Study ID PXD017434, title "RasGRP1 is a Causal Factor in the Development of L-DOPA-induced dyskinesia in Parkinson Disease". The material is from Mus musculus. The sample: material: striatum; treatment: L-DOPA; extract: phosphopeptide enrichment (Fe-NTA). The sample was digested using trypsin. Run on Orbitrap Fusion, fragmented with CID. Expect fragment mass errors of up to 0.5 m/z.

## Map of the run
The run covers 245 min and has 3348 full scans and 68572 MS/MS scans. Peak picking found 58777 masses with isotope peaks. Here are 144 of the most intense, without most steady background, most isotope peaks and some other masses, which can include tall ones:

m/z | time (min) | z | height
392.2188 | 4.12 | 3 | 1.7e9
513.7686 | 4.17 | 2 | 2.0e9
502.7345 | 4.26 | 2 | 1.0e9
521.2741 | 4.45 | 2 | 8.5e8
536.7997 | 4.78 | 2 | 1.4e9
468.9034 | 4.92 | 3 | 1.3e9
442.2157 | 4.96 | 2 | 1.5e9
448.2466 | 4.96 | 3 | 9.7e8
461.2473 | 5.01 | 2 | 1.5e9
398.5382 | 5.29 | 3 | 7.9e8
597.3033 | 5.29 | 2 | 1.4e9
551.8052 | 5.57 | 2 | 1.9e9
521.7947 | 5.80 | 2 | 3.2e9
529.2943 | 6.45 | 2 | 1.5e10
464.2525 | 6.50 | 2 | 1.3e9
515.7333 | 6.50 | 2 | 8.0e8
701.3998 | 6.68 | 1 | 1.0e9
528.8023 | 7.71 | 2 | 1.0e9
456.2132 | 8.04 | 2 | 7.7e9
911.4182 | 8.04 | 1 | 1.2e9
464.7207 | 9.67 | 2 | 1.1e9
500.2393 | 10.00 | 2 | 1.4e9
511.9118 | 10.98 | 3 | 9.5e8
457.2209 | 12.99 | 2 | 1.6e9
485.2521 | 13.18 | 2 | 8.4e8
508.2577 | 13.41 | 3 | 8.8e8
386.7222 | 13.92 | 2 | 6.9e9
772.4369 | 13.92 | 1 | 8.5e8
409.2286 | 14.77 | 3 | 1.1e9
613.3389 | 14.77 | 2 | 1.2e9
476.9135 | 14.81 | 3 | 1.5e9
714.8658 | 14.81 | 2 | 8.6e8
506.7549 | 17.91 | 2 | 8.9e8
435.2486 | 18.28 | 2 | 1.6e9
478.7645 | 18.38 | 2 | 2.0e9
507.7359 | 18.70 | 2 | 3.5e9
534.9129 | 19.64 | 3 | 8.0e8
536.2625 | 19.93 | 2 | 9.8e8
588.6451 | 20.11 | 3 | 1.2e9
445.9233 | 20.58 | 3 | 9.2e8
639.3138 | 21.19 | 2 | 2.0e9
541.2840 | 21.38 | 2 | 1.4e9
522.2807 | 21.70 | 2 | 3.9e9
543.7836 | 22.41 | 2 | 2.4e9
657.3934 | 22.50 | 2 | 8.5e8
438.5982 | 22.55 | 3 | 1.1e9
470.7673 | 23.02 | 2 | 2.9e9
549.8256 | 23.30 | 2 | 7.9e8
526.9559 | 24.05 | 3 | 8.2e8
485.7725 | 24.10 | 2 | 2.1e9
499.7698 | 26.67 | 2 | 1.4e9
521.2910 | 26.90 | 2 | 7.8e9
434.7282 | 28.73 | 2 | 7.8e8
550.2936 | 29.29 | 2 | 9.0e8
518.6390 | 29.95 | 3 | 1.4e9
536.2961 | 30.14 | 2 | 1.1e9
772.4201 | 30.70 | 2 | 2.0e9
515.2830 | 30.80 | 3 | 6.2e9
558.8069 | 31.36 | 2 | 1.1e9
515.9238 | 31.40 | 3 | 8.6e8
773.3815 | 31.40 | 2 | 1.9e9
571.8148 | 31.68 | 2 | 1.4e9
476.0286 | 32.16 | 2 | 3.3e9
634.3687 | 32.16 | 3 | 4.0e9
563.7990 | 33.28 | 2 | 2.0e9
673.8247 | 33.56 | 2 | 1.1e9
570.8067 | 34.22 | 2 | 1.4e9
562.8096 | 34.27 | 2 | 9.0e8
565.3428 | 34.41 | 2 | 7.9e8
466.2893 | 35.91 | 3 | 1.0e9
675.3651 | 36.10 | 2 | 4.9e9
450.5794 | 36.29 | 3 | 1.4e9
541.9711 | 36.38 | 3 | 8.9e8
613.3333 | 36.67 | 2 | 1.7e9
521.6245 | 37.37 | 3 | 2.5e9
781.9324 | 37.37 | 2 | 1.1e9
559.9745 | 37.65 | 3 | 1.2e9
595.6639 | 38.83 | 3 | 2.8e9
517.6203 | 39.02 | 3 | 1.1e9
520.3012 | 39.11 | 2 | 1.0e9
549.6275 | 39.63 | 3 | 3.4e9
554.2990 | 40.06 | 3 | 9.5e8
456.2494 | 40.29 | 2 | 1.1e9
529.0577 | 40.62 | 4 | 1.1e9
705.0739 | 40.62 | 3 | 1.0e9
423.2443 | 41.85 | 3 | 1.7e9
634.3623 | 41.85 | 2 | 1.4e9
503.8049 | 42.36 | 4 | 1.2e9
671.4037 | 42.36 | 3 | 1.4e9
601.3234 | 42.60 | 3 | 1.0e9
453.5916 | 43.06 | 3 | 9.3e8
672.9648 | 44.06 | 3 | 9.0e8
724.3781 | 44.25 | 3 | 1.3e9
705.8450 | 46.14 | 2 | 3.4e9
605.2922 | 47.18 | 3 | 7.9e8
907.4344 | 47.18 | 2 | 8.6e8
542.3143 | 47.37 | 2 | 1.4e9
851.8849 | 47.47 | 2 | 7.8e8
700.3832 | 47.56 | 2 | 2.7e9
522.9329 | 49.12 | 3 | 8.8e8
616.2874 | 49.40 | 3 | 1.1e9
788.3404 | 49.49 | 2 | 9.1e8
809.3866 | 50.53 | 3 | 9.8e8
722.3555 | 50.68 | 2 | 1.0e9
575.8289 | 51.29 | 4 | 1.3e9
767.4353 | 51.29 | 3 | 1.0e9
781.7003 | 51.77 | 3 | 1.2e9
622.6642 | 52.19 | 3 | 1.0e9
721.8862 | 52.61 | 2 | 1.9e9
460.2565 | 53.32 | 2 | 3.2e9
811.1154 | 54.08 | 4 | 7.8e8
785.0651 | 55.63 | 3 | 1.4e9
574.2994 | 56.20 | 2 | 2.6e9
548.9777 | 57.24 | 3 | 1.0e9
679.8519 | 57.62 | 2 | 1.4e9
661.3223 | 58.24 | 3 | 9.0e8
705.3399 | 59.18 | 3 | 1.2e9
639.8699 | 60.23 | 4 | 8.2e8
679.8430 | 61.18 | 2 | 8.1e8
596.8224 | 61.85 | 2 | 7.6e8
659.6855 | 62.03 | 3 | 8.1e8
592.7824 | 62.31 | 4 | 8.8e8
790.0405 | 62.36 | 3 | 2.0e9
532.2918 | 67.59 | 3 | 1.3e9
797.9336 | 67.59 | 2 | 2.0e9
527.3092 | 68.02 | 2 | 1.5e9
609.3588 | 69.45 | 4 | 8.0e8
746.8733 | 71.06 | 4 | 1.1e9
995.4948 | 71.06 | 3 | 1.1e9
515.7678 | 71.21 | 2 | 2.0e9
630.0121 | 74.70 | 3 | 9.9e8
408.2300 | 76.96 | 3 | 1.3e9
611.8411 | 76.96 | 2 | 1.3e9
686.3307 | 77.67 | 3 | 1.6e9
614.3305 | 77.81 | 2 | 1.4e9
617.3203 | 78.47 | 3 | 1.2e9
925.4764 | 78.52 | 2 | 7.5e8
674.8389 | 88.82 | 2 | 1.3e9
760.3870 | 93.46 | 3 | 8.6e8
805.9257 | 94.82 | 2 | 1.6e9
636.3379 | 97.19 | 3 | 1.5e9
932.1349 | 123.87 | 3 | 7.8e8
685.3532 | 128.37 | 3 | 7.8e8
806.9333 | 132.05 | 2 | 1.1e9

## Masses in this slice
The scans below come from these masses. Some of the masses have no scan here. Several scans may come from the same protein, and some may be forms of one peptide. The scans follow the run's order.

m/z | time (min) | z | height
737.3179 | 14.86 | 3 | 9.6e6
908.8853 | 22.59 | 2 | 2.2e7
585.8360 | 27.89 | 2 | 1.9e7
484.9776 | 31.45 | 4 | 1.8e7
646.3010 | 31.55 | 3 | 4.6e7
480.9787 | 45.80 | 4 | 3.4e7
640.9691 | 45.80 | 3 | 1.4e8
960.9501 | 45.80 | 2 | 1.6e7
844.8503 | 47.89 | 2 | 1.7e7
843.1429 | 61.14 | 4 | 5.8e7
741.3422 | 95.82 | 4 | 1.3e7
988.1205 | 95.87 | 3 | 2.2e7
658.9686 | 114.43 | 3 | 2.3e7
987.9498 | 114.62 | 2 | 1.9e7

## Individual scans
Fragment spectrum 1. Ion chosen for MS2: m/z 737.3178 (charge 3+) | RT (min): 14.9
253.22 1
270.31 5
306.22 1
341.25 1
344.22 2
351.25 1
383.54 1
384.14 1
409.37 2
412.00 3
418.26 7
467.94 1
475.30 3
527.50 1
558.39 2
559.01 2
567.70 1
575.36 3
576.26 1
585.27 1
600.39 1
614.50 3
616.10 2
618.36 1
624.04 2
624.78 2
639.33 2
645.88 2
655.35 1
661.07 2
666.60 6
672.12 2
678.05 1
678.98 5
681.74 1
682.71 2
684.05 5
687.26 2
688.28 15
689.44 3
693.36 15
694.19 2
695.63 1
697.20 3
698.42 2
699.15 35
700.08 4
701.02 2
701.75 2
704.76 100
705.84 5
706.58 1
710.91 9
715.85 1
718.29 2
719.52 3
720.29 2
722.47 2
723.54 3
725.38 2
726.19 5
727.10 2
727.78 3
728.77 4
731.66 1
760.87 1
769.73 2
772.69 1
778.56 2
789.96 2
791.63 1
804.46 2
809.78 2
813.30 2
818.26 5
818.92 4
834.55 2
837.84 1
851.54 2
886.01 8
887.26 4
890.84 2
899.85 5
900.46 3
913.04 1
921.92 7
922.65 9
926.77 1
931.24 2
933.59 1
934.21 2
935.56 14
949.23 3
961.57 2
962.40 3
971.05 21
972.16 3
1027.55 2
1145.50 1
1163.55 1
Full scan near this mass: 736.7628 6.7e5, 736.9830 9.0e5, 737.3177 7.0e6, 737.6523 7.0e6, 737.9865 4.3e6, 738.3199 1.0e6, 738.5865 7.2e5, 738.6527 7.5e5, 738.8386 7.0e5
Peak labels:
y2 +HN	270.31
y5 +YAA	575.36
y8 +QC[+57.0215]V	962.40
b11++	818.26
b12++ +Y	899.85
b13++ +A	935.56
b14++ +A	971.05
b15+++ +H	693.36
b6-H3PO4++	475.30
b14-H3PO4++	921.92
p-H3PO4+++	704.76
y5 isotope	576.26
Likeliest peptide: [+229.1629]-NHRES[+79.9663]NSNQC[+57.0215]VYAAHN
Match confidence: strong, 95%
Other candidates: none found
Protein: Excitatory amino acid transporter 2 (Slc1a2, P43006)

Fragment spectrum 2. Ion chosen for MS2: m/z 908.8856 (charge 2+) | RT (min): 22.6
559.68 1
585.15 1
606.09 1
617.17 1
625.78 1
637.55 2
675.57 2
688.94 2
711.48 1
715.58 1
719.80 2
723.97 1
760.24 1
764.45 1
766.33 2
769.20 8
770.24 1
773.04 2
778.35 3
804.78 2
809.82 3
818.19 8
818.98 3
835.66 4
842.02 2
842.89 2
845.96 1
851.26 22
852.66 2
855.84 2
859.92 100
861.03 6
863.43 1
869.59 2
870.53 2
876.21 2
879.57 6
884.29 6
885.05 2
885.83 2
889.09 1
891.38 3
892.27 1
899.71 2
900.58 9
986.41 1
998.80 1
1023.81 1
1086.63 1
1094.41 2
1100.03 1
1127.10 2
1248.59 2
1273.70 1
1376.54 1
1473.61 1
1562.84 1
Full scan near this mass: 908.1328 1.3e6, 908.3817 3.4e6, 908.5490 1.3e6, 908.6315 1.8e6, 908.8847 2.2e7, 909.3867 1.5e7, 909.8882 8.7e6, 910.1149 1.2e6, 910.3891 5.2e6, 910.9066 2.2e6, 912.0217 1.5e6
Peak labels:
y7	884.29
b4	766.33
p-H3PO4++	859.92
Likeliest peptide: [+229.1629]-NHRES[+79.9663]NSNQC[+57.0215]VY
Match confidence: strong, 90%
Other candidates: [+229.1629]-NHRESNS[+79.9663]NQC[+57.0215]VY (very weak, 5%)
These differ only in where the modification sits.
Protein: Excitatory amino acid transporter 2 (Slc1a2, P43006)

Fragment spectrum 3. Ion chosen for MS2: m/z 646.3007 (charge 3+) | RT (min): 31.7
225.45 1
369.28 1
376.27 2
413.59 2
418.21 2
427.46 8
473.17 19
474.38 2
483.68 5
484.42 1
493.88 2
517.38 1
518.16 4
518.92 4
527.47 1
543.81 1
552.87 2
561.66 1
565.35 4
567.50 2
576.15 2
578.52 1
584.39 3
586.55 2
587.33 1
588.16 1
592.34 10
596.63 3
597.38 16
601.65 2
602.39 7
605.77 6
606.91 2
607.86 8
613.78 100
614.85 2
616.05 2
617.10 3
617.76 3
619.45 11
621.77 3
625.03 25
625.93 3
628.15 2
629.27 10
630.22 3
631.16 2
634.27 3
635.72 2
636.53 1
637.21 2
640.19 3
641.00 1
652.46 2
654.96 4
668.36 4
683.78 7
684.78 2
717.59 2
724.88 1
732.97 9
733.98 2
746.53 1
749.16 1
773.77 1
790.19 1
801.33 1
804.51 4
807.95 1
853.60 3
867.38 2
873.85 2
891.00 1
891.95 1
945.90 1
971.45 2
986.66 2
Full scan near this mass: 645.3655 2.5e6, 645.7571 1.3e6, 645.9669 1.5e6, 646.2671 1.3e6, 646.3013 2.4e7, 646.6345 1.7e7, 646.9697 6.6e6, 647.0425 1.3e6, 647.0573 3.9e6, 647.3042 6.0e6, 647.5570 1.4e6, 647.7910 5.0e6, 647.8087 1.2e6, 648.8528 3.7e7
Peak labels:
y2 +PK[+229.1629]	473.17
y5 +SDE	804.51
y9++	654.96
b3 +[+229.1629]-M[+15.9949]HD	629.27
b5 +SH	853.60
b6++ +L	483.68
b9++ +S[+79.9663]SD	668.36
b10++ +E	732.97
y3-H2O	584.39
y7-H3PO4++	493.88
y9-H3PO4++	605.77
b7-H3PO4++	518.16
b9-H3PO4++	619.45
b10-H3PO4++	683.78
p-H3PO4+++	613.78
b3 isotope	630.22
Likeliest peptide: [+229.1629]-M[+15.9949]HDSHLS[+79.9663]SDEPK[+229.1629]
Match confidence: strong, 90%
Other candidates: [+229.1629]-M[+15.9949]HDSHLSS[+79.9663]DEPK[+229.1629] (very weak, 5%)
These differ only in where the modification sits.
Protein: Excitatory amino acid transporter 2 (Slc1a2, P43006)

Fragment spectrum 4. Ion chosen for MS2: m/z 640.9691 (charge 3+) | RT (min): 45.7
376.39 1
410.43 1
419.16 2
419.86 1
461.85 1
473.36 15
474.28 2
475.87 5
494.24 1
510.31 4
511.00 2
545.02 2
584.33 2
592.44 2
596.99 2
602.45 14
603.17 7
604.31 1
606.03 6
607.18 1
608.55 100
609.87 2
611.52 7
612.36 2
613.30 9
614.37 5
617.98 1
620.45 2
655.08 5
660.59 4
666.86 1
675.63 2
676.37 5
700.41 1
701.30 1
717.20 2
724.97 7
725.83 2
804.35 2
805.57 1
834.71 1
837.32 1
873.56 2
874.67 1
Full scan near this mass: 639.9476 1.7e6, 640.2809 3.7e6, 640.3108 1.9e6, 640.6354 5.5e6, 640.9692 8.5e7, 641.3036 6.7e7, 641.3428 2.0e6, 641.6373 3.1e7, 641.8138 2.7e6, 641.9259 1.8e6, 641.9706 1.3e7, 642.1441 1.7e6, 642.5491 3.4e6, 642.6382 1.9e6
Compared with scan 3, the neutral mass is about 15.99 Da lighter. Shared peaks include that scan's y2 and y9++. Moved by the same mass, divided by the ion's charge: that scan's b3 to 613.30, b6++ to 475.87, b9++ to 660.59.
Peak labels:
y2 +PK[+229.1629]	473.36
y3 +E	602.45
y9++	655.08
b3 +[+229.1629]-MHD	613.30
b5++ +SH	419.16
b6++ +L	475.87
b9++ +S[+79.9663]SD	660.59
y9-H3PO4++	606.03
b7-H3PO4++	510.31
b10-H3PO4++	675.63
p-H3PO4+++	608.55
y2 isotope	474.28
Likeliest peptide: [+229.1629]-MHDSHLS[+79.9663]SDEPK[+229.1629]
Match confidence: strong, 95%
Other candidates: none found
Protein: Excitatory amino acid transporter 2 (Slc1a2, P43006)

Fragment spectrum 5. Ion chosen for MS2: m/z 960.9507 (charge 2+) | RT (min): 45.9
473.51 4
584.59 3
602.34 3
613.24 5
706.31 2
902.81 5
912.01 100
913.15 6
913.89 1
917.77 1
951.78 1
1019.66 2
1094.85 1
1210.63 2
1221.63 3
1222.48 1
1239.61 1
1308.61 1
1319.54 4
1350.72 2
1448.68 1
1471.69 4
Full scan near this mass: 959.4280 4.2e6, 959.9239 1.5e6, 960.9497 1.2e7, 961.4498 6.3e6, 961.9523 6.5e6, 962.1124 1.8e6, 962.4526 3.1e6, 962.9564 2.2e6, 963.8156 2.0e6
Peak labels:
y2 +PK[+229.1629]	473.51
y3 +E	602.34
y9	1308.61
b3 +[+229.1629]-MHD	613.24
b9	1319.54
y9-H3PO4	1210.63
b7-H3PO4	1019.66
b10-H3PO4	1350.72
p-H3PO4++	912.01
Likeliest peptide: [+229.1629]-MHDSHLS[+79.9663]SDEPK[+229.1629]
Match confidence: weak, 40%
Other candidates: [+229.1629]-MHDS[+79.9663]HLSSDEPK[+229.1629] (very weak, 35%); [+229.1629]-MHDSHLSS[+79.9663]DEPK[+229.1629] (very weak, 15%)
These differ only in where the modification sits.
Protein: Excitatory amino acid transporter 2 (Slc1a2, P43006)

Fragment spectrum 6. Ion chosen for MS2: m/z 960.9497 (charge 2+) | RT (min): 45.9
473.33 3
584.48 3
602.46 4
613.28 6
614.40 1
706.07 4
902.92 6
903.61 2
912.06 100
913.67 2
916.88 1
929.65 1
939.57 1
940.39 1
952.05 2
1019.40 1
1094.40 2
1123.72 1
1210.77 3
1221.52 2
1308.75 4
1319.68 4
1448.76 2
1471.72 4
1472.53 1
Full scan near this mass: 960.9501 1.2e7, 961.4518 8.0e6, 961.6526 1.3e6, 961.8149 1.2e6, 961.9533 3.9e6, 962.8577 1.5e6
The same neutral mass as scan 4, at another charge and at about the same time. Shared peaks include that scan's b3, y2 and y3.
Peak labels:
y2 +PK[+229.1629]	473.33
y3 +E	602.46
y9	1308.75
b3 +[+229.1629]-MHD	613.28
b9	1319.68
b10 +E	1448.76
y3-H2O	584.48
y8-H3PO4	1123.72
y9-H3PO4	1210.77
b7-H3PO4	1019.40
p-H3PO4++	912.06
p-H2O++	952.05
b3 isotope	614.40
Likeliest peptide: [+229.1629]-MHDSHLS[+79.9663]SDEPK[+229.1629]
Match confidence: weak, 50%
Other candidates: [+229.1629]-MHDS[+79.9663]HLSSDEPK[+229.1629] (very weak, 20%); [+229.1629]-MHDSHLSS[+79.9663]DEPK[+229.1629] (very weak, 15%)
These differ only in where the modification sits.
Protein: Excitatory amino acid transporter 2 (Slc1a2, P43006)

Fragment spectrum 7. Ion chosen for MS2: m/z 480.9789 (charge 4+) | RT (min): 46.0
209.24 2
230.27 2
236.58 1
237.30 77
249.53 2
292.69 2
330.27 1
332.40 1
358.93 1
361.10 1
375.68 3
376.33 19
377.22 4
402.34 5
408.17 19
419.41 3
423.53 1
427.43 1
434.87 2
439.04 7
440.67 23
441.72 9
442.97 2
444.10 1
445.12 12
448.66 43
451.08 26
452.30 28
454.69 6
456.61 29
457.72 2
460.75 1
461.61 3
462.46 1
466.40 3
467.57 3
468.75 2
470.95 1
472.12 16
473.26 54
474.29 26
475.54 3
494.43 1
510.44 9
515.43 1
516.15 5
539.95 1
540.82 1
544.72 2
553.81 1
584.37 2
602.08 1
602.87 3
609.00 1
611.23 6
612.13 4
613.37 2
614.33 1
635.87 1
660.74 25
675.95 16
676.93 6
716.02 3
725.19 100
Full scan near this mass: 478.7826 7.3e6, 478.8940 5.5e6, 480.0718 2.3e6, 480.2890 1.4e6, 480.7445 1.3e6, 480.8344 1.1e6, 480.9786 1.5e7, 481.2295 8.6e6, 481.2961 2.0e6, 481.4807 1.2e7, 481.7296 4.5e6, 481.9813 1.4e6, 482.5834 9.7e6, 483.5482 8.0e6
Compared with scan 3, the neutral mass is about 15.99 Da lighter. Recurring here: scan 3's y2. Moved by the same mass, divided by the ion's charge: that scan's b9++ to 660.74, b10++ to 725.19.
Peak labels:
y1 +K[+229.1629]	376.33
y2 +P	473.26
y2++	237.30
b8++	602.87
b9++ +D	660.74
b9+++	440.67
b10++ +E	725.19
b7-H3PO4++	510.44
b9-H3PO4++	611.23
b9-H3PO4+++	408.17
b10-H3PO4++	675.95
b10-H3PO4+++	451.08
p-H3PO4++++	456.61
y1 isotope	377.22
Likeliest peptide: [+229.1629]-MHDS[+79.9663]HLSSDEPK[+229.1629]
Match confidence: weak, 55%
Other candidates: [+229.1629]-MHDSHLS[+79.9663]SDEPK[+229.1629] (very weak, 35%); [+229.1629]-MHDSHLSS[+79.9663]DEPK[+229.1629] (very weak, 10%)
These differ only in where the modification sits.
Protein: Excitatory amino acid transporter 2 (Slc1a2, P43006)

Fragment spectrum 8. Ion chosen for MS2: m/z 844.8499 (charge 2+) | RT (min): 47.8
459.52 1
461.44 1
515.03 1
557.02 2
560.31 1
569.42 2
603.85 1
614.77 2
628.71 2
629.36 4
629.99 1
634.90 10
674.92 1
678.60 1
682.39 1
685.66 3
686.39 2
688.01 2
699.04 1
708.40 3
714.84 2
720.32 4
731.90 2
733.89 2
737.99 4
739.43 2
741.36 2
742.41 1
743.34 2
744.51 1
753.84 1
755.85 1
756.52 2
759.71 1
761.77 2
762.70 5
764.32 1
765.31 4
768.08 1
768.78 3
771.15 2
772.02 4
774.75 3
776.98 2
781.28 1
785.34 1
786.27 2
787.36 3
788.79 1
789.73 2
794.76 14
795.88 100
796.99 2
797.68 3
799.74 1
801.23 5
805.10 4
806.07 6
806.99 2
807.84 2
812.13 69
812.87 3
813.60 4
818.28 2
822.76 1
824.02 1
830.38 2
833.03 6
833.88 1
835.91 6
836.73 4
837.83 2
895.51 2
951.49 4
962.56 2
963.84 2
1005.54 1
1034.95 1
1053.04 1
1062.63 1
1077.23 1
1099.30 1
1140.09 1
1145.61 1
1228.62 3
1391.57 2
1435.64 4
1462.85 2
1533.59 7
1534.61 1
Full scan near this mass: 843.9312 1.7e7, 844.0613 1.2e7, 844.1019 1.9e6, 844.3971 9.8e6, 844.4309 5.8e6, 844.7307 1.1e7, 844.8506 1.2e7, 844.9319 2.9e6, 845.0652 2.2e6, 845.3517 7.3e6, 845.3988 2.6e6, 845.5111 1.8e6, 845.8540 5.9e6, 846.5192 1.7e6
Peak labels:
y6	720.32
y8 +NQ	962.56
b8	1228.62
b11 +YAA	1533.59
b4-H3PO4	629.36
b5-H3PO4	743.34
b6-H2O	951.49
b11-H3PO4	1435.64
p-H3PO4++	795.88
p-H2O++	835.91
b11 isotope	1534.61
Likeliest peptide: [+229.1629]-ESNS[+79.9663]NQC[+57.0215]VYAAH
Match confidence: moderate, 75%
Other candidates: [+229.1629]-ES[+79.9663]NSNQC[+57.0215]VYAAH (very weak, 20%)
These differ only in where the modification sits.
Protein: Excitatory amino acid transporter 2 (Slc1a2, P43006)

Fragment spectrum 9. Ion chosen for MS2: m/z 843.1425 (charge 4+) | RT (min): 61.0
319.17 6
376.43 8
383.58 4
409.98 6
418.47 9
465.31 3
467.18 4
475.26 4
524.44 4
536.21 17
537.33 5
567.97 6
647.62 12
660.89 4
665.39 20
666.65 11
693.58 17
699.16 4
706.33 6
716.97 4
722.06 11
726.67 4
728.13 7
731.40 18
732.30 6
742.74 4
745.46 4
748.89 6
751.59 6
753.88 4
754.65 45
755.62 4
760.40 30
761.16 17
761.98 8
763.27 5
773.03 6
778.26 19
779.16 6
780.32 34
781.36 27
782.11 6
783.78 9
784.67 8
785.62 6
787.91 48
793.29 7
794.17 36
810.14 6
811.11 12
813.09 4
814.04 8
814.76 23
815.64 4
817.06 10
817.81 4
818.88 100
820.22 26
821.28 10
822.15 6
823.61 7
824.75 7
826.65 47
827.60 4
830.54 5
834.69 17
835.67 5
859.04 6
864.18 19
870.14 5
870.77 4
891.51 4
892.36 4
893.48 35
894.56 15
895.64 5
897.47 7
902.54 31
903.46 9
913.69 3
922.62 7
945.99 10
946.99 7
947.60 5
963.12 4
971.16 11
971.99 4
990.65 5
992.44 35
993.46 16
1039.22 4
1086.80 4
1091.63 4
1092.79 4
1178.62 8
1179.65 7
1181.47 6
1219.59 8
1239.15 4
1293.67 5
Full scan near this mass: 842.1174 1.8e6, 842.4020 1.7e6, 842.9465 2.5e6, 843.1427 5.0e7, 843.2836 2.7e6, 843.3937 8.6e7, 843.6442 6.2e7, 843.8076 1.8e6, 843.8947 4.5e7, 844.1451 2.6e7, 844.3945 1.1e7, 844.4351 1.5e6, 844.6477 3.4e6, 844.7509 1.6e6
Peak labels:
y2 +C[+57.0215]K[+229.1629]	536.21
y3 +E	665.39
y4 +D	780.32
y5 +I	893.48
y6 +V	992.44
y7 +V	1091.63
b11++	778.26
b15+++	666.65
b17+++ +NS[+79.9663]	760.40
b19++ +VV	1239.15
b20+++ +I	864.18
b21+++ +D	902.54
y4-NH3	763.27
y10-H3PO4++	706.33
y12++ or b19+++	826.65
p-H3PO4++++	818.88
y2 isotope	537.33
y5 isotope	894.56
y6 isotope	993.46
y7 isotope	1092.79
Likeliest peptide: [+229.1629]-NHRESNSNQC[+57.0215]VYAAHNS[+79.9663]VVIDEC[+57.0215]K[+229.1629]
Match confidence: weak, 55%
Other candidates: [+229.1629]-NHRES[+79.9663]NSNQC[+57.0215]VYAAHNSVVIDEC[+57.0215]K[+229.1629] (very weak, 35%); [+229.1629]-NHRESNSNQC[+57.0215]VY[+79.9663]AAHNSVVIDEC[+57.0215]K[+229.1629] (very weak, 5%)
These differ only in where the modification sits.
Protein: Excitatory amino acid transporter 2 (Slc1a2, P43006)

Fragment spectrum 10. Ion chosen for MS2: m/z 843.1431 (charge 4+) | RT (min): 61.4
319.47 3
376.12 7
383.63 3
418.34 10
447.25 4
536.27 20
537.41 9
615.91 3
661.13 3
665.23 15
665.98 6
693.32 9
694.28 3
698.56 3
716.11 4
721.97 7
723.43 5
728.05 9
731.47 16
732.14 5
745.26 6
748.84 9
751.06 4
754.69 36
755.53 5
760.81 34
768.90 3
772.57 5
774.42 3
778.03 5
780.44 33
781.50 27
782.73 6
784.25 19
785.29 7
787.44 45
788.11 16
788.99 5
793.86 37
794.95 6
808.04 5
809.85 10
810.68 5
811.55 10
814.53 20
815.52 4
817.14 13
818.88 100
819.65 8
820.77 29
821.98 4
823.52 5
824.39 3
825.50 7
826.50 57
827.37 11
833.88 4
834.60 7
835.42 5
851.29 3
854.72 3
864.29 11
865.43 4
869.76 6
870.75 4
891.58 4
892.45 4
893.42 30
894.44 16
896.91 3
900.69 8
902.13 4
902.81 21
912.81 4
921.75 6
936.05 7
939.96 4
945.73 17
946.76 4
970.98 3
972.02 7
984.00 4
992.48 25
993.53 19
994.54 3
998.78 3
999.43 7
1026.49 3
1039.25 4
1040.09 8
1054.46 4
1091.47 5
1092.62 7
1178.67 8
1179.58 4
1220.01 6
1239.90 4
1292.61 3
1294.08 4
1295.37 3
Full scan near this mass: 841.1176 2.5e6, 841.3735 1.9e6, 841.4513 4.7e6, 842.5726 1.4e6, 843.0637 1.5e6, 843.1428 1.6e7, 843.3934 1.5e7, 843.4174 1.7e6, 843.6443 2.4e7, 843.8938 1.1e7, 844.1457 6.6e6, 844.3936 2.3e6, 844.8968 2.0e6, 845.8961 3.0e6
Peak labels:
y2 +C[+57.0215]K[+229.1629]	536.27
y3 +E	665.23
y4 +D	780.44
y5 +I	893.42
y6 +V	992.48
y8 +SV	1178.67
y9 +N	1292.61
b14++	970.98
b15+++ +H	693.32
b16+++ +N	731.47
b19+++ +SVV	826.50
b20+++ +I	864.29
b22+++ +DE	945.73
b5-H3PO4++	418.34
b18-H3PO4+++ or b17+++	760.81
p-H3PO4++++	818.88
y2 isotope	537.41
y5 isotope	894.44
y6 isotope	993.53
y8 isotope	1179.58
Likeliest peptide: [+229.1629]-NHRES[+79.9663]NSNQC[+57.0215]VYAAHNSVVIDEC[+57.0215]K[+229.1629]
Match confidence: weak, 55%
Other candidates: [+229.1629]-NHRESNS[+79.9663]NQC[+57.0215]VYAAHNSVVIDEC[+57.0215]K[+229.1629] (very weak, 20%); [+229.1629]-NHRESNSNQC[+57.0215]VY[+79.9663]AAHNSVVIDEC[+57.0215]K[+229.1629] (very weak, 10%); [+229.1629]-NHRESNSNQC[+57.0215]VYAAHNS[+79.9663]VVIDEC[+57.0215]K[+229.1629] (very weak, 10%)
These differ only in where the modification sits.
Protein: Excitatory amino acid transporter 2 (Slc1a2, P43006)

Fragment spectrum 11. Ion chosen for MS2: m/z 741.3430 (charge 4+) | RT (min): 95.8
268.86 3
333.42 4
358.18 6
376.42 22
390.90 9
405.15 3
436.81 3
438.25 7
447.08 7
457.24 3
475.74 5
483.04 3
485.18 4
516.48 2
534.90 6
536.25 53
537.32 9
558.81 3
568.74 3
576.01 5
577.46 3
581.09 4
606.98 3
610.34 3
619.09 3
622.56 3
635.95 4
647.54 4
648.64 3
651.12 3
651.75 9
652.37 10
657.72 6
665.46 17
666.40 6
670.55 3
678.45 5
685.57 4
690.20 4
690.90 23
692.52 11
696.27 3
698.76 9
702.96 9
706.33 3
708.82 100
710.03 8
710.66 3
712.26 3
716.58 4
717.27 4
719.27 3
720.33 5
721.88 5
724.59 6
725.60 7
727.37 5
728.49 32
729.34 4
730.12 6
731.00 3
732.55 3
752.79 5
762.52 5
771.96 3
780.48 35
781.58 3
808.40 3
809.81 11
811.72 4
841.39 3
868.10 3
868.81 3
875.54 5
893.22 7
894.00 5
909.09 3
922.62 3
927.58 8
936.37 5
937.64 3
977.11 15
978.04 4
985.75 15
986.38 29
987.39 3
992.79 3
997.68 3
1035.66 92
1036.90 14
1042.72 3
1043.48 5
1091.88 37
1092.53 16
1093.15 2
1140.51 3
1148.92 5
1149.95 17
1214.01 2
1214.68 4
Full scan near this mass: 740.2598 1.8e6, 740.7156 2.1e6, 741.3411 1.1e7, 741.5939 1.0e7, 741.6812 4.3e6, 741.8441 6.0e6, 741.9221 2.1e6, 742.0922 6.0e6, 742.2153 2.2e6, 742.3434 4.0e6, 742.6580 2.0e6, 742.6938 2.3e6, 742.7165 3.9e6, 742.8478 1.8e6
Peak labels:
y1 +K[+229.1629]	376.42
y2 +C[+57.0215]	536.25
y3 +E	665.46
y4 +D	780.48
y4++	390.90
y15++	997.68
b4	727.37
b5 +N	841.39
b16++	1035.66
b18++ +ID	1149.95
y5-H2O	875.54
b15-H2O++	977.11
b15++ or b16-H3PO4++	986.38
y7 or b17++	1091.88
y2 isotope	537.32
y3 isotope	666.40
y4 isotope	781.58
Likeliest peptide: [+229.1629]-ES[+79.9663]NSNQC[+57.0215]VYAAHNSVVIDEC[+57.0215]K[+229.1629]
Match confidence: weak, 55%
Other candidates: [+229.1629]-ESNS[+79.9663]NQC[+57.0215]VYAAHNSVVIDEC[+57.0215]K[+229.1629] (very weak, 35%); [+229.1629]-ESNSNQC[+57.0215]VYAAHNS[+79.9663]VVIDEC[+57.0215]K[+229.1629] (very weak, 5%)
These differ only in where the modification sits.
Protein: Excitatory amino acid transporter 2 (Slc1a2, P43006)

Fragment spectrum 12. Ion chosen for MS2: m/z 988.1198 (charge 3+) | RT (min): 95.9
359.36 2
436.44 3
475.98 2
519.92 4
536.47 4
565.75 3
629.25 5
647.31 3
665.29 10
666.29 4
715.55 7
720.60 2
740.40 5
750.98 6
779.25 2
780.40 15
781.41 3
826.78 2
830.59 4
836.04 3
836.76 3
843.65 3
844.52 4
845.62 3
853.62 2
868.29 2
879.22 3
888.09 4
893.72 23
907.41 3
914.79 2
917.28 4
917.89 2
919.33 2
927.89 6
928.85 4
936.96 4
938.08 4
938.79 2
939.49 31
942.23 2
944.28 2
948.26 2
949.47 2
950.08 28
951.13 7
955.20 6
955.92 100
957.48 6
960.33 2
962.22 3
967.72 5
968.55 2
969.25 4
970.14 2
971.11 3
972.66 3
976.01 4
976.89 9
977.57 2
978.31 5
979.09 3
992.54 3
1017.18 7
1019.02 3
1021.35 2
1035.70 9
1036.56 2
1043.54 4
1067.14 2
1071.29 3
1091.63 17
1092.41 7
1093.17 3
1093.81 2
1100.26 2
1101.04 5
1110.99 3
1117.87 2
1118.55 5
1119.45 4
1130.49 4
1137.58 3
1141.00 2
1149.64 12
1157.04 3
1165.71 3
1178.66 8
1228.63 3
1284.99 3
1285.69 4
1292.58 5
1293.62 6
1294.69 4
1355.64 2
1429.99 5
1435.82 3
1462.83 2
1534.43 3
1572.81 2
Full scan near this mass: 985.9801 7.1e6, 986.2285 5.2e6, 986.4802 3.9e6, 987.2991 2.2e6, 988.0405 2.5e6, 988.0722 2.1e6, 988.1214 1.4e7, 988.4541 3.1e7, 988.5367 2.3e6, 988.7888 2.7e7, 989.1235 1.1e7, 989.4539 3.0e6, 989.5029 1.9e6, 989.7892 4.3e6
Peak labels:
y3 +EC[+57.0215]K[+229.1629]	665.29
y4 +D	780.40
y6 +VI	992.54
y7 +V	1091.63
y8 +S	1178.66
y11++ +AHN	750.98
y17++	1118.55
b8	1228.63
b16++	1035.70
b18++ +ID	1149.64
b4-H3PO4	629.25
b8-H3PO4	1130.49
b12-H3PO4	1572.81
b15-H2O++	976.89
p-H3PO4+++	955.92
y3 isotope	666.29
y4 isotope	781.41
Likeliest peptide: [+229.1629]-ESNS[+79.9663]NQC[+57.0215]VYAAHNSVVIDEC[+57.0215]K[+229.1629]
Match confidence: weak, 55%
Other candidates: [+229.1629]-ES[+79.9663]NSNQC[+57.0215]VYAAHNSVVIDEC[+57.0215]K[+229.1629] (weak, 45%)
These differ only in where the modification sits.
Protein: Excitatory amino acid transporter 2 (Slc1a2, P43006)

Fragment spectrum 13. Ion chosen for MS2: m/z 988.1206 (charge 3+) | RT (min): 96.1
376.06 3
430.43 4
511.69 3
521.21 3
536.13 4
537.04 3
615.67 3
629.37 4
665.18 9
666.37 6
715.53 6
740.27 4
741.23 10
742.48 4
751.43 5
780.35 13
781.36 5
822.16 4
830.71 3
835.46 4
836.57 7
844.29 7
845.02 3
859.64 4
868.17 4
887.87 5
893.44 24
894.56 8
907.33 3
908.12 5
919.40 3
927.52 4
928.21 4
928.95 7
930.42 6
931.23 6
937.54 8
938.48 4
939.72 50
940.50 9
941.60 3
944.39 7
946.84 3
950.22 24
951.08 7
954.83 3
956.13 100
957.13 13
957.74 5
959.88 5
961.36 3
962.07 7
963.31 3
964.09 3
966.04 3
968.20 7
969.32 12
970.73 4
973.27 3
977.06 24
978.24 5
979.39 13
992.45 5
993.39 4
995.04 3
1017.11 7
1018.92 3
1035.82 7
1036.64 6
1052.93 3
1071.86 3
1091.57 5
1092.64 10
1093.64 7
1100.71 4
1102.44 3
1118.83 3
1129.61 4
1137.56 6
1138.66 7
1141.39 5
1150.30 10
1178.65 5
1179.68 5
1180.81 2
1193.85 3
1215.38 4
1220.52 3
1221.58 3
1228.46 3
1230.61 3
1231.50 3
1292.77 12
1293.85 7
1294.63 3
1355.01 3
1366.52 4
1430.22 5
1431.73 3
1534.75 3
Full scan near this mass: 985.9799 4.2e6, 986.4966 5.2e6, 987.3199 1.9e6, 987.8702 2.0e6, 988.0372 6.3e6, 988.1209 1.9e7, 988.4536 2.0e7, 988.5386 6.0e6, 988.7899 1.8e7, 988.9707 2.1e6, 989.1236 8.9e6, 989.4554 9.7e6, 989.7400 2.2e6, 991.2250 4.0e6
Peak labels:
y3 +EC[+57.0215]K[+229.1629]	665.18
y4 +D	780.35
y5 +I	893.44
y6 +V	992.45
y7 +V	1091.57
y8 +S	1178.65
y9 +N	1292.77
b6	969.32
b8 +C[+57.0215]V	1228.46
b4-H3PO4	629.37
b15-H2O++	977.06
b18-H3PO4++	1100.71
y4 isotope	781.36
y5 isotope	894.56
y6 isotope	993.39
y9 isotope	1293.85
Likeliest peptide: [+229.1629]-ESNS[+79.9663]NQC[+57.0215]VYAAHNSVVIDEC[+57.0215]K[+229.1629]
Match confidence: weak, 50%
Other candidates: [+229.1629]-ES[+79.9663]NSNQC[+57.0215]VYAAHNSVVIDEC[+57.0215]K[+229.1629] (weak, 45%)
These differ only in where the modification sits.
Protein: Excitatory amino acid transporter 2 (Slc1a2, P43006)

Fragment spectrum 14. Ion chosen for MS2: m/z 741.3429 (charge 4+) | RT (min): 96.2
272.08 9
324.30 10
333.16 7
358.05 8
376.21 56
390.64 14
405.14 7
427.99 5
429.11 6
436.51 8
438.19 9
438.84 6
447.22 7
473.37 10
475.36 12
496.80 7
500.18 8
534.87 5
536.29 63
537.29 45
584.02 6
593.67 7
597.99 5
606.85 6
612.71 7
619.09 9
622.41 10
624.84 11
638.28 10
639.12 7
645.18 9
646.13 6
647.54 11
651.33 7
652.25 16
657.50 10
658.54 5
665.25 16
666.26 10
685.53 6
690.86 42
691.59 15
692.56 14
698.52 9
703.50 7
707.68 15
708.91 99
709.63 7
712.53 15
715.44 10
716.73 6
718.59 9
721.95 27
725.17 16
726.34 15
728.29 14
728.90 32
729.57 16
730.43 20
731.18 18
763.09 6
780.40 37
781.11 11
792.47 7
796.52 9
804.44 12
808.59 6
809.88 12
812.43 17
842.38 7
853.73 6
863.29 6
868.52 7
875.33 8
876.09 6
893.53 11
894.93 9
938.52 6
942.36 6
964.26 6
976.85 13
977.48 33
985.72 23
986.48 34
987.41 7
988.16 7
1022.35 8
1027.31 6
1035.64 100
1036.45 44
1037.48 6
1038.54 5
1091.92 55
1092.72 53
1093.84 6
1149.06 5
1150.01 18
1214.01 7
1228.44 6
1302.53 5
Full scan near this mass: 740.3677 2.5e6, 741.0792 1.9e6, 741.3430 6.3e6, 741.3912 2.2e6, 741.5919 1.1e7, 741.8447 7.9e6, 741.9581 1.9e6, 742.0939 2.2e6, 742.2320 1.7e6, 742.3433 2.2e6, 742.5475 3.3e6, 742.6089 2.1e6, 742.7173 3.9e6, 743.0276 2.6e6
Peak labels:
y1 +K[+229.1629]	376.21
y2 +C[+57.0215]	536.29
y3 +E	665.25
y3++	333.16
y4 +D	780.40
y4++	390.64
y5 +I	893.53
y5++	447.22
y6++ +V	496.80
y10++	715.44
y20++	1302.53
b8	1228.44
b16++	1035.64
b17++ +I	1091.92
b18++ +D	1150.01
b19++ +E	1214.01
b11-H3PO4++	718.59
b15-H2O++	976.85
Likeliest peptide: [+229.1629]-ESNS[+79.9663]NQC[+57.0215]VYAAHNSVVIDEC[+57.0215]K[+229.1629]
Match confidence: weak, 40%
Other candidates: [+229.1629]-ES[+79.9663]NSNQC[+57.0215]VYAAHNSVVIDEC[+57.0215]K[+229.1629] (very weak, 35%); [+229.1629]-ESNSNQC[+57.0215]VY[+79.9663]AAHNSVVIDEC[+57.0215]K[+229.1629] (very weak, 10%); [+229.1629]-ESNSNQC[+57.0215]VYAAHNS[+79.9663]VVIDEC[+57.0215]K[+229.1629] (very weak, 10%)
These differ only in where the modification sits.
Protein: Excitatory amino acid transporter 2 (Slc1a2, P43006)

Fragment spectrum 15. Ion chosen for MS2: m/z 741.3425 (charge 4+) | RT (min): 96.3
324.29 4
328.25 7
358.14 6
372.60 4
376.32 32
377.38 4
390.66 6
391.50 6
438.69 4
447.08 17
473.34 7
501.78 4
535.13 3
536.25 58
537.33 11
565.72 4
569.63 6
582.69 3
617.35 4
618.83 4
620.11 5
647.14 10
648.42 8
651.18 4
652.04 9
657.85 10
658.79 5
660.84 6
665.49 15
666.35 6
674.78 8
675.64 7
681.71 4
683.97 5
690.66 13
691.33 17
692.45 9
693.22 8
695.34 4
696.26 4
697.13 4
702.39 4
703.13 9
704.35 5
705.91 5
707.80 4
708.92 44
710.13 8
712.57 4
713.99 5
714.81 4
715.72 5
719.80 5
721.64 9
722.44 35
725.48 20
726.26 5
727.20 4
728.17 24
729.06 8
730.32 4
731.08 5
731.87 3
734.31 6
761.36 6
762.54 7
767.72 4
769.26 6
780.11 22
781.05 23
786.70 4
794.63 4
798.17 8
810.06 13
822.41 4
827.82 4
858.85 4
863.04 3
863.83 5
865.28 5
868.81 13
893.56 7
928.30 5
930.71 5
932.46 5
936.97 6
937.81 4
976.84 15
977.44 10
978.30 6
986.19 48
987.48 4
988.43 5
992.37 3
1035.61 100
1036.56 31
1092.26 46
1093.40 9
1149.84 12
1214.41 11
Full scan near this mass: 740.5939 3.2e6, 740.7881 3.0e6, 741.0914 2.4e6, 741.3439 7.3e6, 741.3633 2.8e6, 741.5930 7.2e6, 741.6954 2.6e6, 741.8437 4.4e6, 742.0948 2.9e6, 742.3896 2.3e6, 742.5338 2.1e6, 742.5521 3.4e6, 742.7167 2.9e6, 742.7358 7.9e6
Peak labels:
y1 +K[+229.1629]	376.32
y2 +C[+57.0215]	536.25
y3 +E	665.49
y4 +D	780.11
y6 +VI	992.37
y20+++	868.81
b5	761.36
b15++	986.19
b16++ +V	1035.61
b17++ +I	1092.26
b19++ +DE	1214.41
b15-H2O++	976.84
y1 isotope	377.38
y2 isotope	537.33
y3 isotope	666.35
Likeliest peptide: [+229.1629]-ESNSNQC[+57.0215]VY[+79.9663]AAHNSVVIDEC[+57.0215]K[+229.1629]
Match confidence: weak, 50%
Other candidates: [+229.1629]-ESNSNQC[+57.0215]VYAAHNS[+79.9663]VVIDEC[+57.0215]K[+229.1629] (very weak, 35%); [+229.1629]-ES[+79.9663]NSNQC[+57.0215]VYAAHNSVVIDEC[+57.0215]K[+229.1629] (very weak, 5%)
These differ only in where the modification sits.
Protein: Excitatory amino acid transporter 2 (Slc1a2, P43006)

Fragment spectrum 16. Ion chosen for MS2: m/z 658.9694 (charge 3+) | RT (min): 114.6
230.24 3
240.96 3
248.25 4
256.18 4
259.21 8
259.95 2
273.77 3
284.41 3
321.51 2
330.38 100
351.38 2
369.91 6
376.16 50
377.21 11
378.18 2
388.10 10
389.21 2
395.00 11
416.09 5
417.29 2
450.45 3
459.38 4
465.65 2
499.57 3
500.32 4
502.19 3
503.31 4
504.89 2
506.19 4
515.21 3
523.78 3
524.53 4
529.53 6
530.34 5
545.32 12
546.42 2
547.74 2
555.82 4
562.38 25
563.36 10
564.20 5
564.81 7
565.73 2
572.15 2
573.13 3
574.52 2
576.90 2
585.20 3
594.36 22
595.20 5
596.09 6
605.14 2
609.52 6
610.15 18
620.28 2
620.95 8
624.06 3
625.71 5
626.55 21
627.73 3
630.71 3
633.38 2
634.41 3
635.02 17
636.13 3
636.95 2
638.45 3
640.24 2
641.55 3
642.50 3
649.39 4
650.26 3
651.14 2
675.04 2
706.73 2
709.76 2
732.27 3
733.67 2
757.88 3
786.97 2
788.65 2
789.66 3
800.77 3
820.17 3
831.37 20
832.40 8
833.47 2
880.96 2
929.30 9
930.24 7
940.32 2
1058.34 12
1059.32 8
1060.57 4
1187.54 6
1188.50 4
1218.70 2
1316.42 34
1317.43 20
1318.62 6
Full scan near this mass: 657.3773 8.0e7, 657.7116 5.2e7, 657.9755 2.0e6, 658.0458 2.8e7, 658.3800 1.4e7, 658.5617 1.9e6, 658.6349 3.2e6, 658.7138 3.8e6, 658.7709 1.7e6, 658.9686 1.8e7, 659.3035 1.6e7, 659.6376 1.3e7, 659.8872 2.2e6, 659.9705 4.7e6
Peak labels:
y1 +K[+229.1629]	376.16
y2 +W	562.38
y3++ +P	330.38
y4++ +E	395.00
y6++ +EE	523.78
b2 +[+229.1629]-SA	388.10
b3 +D	503.31
b6 +C[+57.0215]S[+79.9663]V	929.30
b7 +E	1058.34
b8++ +E	594.36
b9 +E	1316.42
b5-H3PO4	732.27
b6-H3PO4	831.37
b9-H3PO4++	610.15
b8-H3PO4++ or y2-NH3	545.32
p-H3PO4+++	626.55
y1 isotope	377.21
b2 isotope	389.21
y2 isotope	563.36
b6-H3PO4 isotope	832.40
b7 isotope	1059.32
b9 isotope	1317.43
Likeliest peptide: [+229.1629]-SADC[+57.0215]S[+79.9663]VEEEPWK[+229.1629]
Match confidence: strong, 95%
Other candidates: none found
Protein: Excitatory amino acid transporter 2 (Slc1a2, P43006)

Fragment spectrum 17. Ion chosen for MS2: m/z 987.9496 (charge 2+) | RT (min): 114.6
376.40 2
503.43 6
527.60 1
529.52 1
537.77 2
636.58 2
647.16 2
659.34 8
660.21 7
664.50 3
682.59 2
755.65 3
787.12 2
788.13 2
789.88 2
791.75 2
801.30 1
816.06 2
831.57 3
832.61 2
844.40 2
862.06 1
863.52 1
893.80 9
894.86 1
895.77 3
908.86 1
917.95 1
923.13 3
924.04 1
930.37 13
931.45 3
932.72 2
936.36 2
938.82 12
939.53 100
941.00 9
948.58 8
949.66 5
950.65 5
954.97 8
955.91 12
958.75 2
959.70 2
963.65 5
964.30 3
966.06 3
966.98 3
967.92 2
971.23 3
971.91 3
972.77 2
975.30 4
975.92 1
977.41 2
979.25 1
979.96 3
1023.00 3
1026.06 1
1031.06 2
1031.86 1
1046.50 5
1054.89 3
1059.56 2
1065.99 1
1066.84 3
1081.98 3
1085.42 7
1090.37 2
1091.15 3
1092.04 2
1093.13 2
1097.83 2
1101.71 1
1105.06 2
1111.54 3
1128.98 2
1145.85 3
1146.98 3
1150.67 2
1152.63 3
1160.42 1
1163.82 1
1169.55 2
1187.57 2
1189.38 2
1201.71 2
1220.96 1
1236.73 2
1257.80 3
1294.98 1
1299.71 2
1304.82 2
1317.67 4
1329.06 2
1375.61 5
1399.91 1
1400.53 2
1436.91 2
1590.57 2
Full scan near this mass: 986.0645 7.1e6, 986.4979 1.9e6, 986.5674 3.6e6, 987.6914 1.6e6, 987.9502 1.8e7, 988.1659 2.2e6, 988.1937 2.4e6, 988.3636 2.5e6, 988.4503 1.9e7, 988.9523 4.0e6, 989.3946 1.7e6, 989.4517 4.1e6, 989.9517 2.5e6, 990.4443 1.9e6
Peak labels:
y3 +PWK[+229.1629]	659.34
y6 +EEE	1046.50
y7 +V	1145.85
b3 +[+229.1629]-SAD	503.43
b8	1187.57
b6-H3PO4	831.57
p-H3PO4++	938.82
Likeliest peptide: [+229.1629]-SADC[+57.0215]S[+79.9663]VEEEPWK[+229.1629]
Match confidence: moderate, 75%
Other candidates: [+229.1629]-S[+79.9663]ADC[+57.0215]SVEEEPWK[+229.1629] (very weak, 15%)
These differ only in where the modification sits.
Protein: Excitatory amino acid transporter 2 (Slc1a2, P43006)

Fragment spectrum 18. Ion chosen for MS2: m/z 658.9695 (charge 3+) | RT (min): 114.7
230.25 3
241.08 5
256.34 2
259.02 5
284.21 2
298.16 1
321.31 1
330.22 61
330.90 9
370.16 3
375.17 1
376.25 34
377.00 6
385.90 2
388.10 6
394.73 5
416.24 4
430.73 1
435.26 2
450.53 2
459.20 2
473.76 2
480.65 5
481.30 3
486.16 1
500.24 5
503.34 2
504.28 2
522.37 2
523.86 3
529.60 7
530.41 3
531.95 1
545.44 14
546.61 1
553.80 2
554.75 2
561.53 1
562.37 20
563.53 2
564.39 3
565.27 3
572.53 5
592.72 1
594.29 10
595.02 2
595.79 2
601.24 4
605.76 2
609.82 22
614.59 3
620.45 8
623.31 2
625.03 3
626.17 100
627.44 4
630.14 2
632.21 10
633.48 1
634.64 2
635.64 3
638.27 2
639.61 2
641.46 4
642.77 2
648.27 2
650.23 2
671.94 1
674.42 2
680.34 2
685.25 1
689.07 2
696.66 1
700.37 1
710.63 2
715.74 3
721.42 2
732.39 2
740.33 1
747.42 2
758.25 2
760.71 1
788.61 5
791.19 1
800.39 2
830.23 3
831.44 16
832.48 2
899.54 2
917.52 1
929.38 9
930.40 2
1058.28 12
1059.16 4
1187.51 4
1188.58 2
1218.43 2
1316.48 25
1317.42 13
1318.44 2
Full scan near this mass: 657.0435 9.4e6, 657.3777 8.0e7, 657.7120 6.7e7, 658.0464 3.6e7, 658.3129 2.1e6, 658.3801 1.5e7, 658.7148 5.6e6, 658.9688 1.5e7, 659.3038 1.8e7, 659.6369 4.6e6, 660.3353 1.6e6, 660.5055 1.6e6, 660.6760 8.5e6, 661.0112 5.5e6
The same precursor as scan 16 and at about the same time. Recurring here: that scan's b7, b8++, b9, y1, y2, y3++, y4++ and y6++.
Peak labels:
y1 +K[+229.1629]	376.25
y2 +W	562.37
y3++ +P	330.22
y4++ +E	394.73
y5++ +E	459.20
y6++ +E	523.86
b2 +[+229.1629]-SA	388.10
b5 +DC[+57.0215]S[+79.9663]	830.23
b6 +V	929.38
b7 +E	1058.28
b8 +E	1187.51
b8++	594.29
b9 +E	1316.48
y3-H2O	641.46
y7-H2O++	564.39
b2-H2O	370.16
b6-H3PO4	831.44
b6-H3PO4++	416.24
b7-H3PO4++	480.65
b8-H3PO4++	545.44
b9-H3PO4++	609.82
p-H3PO4+++	626.17
y2 isotope	563.53
b6-H3PO4 isotope	832.48
b6 isotope	930.40
b7 isotope	1059.16
b8 isotope	1188.58
b9 isotope	1317.42
Likeliest peptide: [+229.1629]-SADC[+57.0215]S[+79.9663]VEEEPWK[+229.1629]
Match confidence: strong, 95%
Other candidates: [+229.1629]-S[+79.9663]ADC[+57.0215]SVEEEPWK[+229.1629] (very weak, 5%)
These differ only in where the modification sits.
Protein: Excitatory amino acid transporter 2 (Slc1a2, P43006)

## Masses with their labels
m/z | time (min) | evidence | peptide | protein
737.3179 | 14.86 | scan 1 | [+229.1629]-NHRES[+79.9663]NSNQC[+57.0215]VYAAHN | Slc1a2
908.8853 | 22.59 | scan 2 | [+229.1629]-NHRES[+79.9663]NSNQC[+57.0215]VY (site uncertain) | Slc1a2
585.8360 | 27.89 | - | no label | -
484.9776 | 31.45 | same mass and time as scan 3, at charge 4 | [+229.1629]-M[+15.9949]HDSHLS[+79.9663]SDEPK[+229.1629] (site uncertain) | Slc1a2
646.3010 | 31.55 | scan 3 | [+229.1629]-M[+15.9949]HDSHLS[+79.9663]SDEPK[+229.1629] (site uncertain) | Slc1a2
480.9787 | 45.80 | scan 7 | [+229.1629]-MHDS[+79.9663]HLSSDEPK[+229.1629] (site uncertain) | Slc1a2
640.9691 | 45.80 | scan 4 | [+229.1629]-MHDSHLS[+79.9663]SDEPK[+229.1629] | Slc1a2
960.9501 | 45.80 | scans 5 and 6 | [+229.1629]-MHDSHLS[+79.9663]SDEPK[+229.1629] (site uncertain) | Slc1a2
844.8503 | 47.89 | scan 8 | [+229.1629]-ESNS[+79.9663]NQC[+57.0215]VYAAH (site uncertain) | Slc1a2
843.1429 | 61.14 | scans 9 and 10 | [+229.1629]-NHRESNSNQC[+57.0215]VYAAHNS[+79.9663]VVIDEC[+57.0215]K[+229.1629] (site uncertain) | Slc1a2
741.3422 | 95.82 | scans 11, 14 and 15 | [+229.1629]-ES[+79.9663]NSNQC[+57.0215]VYAAHNSVVIDEC[+57.0215]K[+229.1629] (site uncertain) | Slc1a2
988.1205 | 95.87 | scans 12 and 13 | [+229.1629]-ESNS[+79.9663]NQC[+57.0215]VYAAHNSVVIDEC[+57.0215]K[+229.1629] (site uncertain) | Slc1a2
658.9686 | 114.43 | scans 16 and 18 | [+229.1629]-SADC[+57.0215]S[+79.9663]VEEEPWK[+229.1629] | Slc1a2
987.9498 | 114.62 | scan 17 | [+229.1629]-SADC[+57.0215]S[+79.9663]VEEEPWK[+229.1629] (site uncertain) | Slc1a2

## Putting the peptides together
- Scans 1, 2, 3, 4, 5, 6, 7, 8, 9, 10, 11, 12, 13, 14, 15, 16, 17 and 18: 7 peptides of Excitatory amino acid transporter 2 (Slc1a2, P43006). These scans cover residues 18-29, 526-549 and 558-569 of its 572 residues.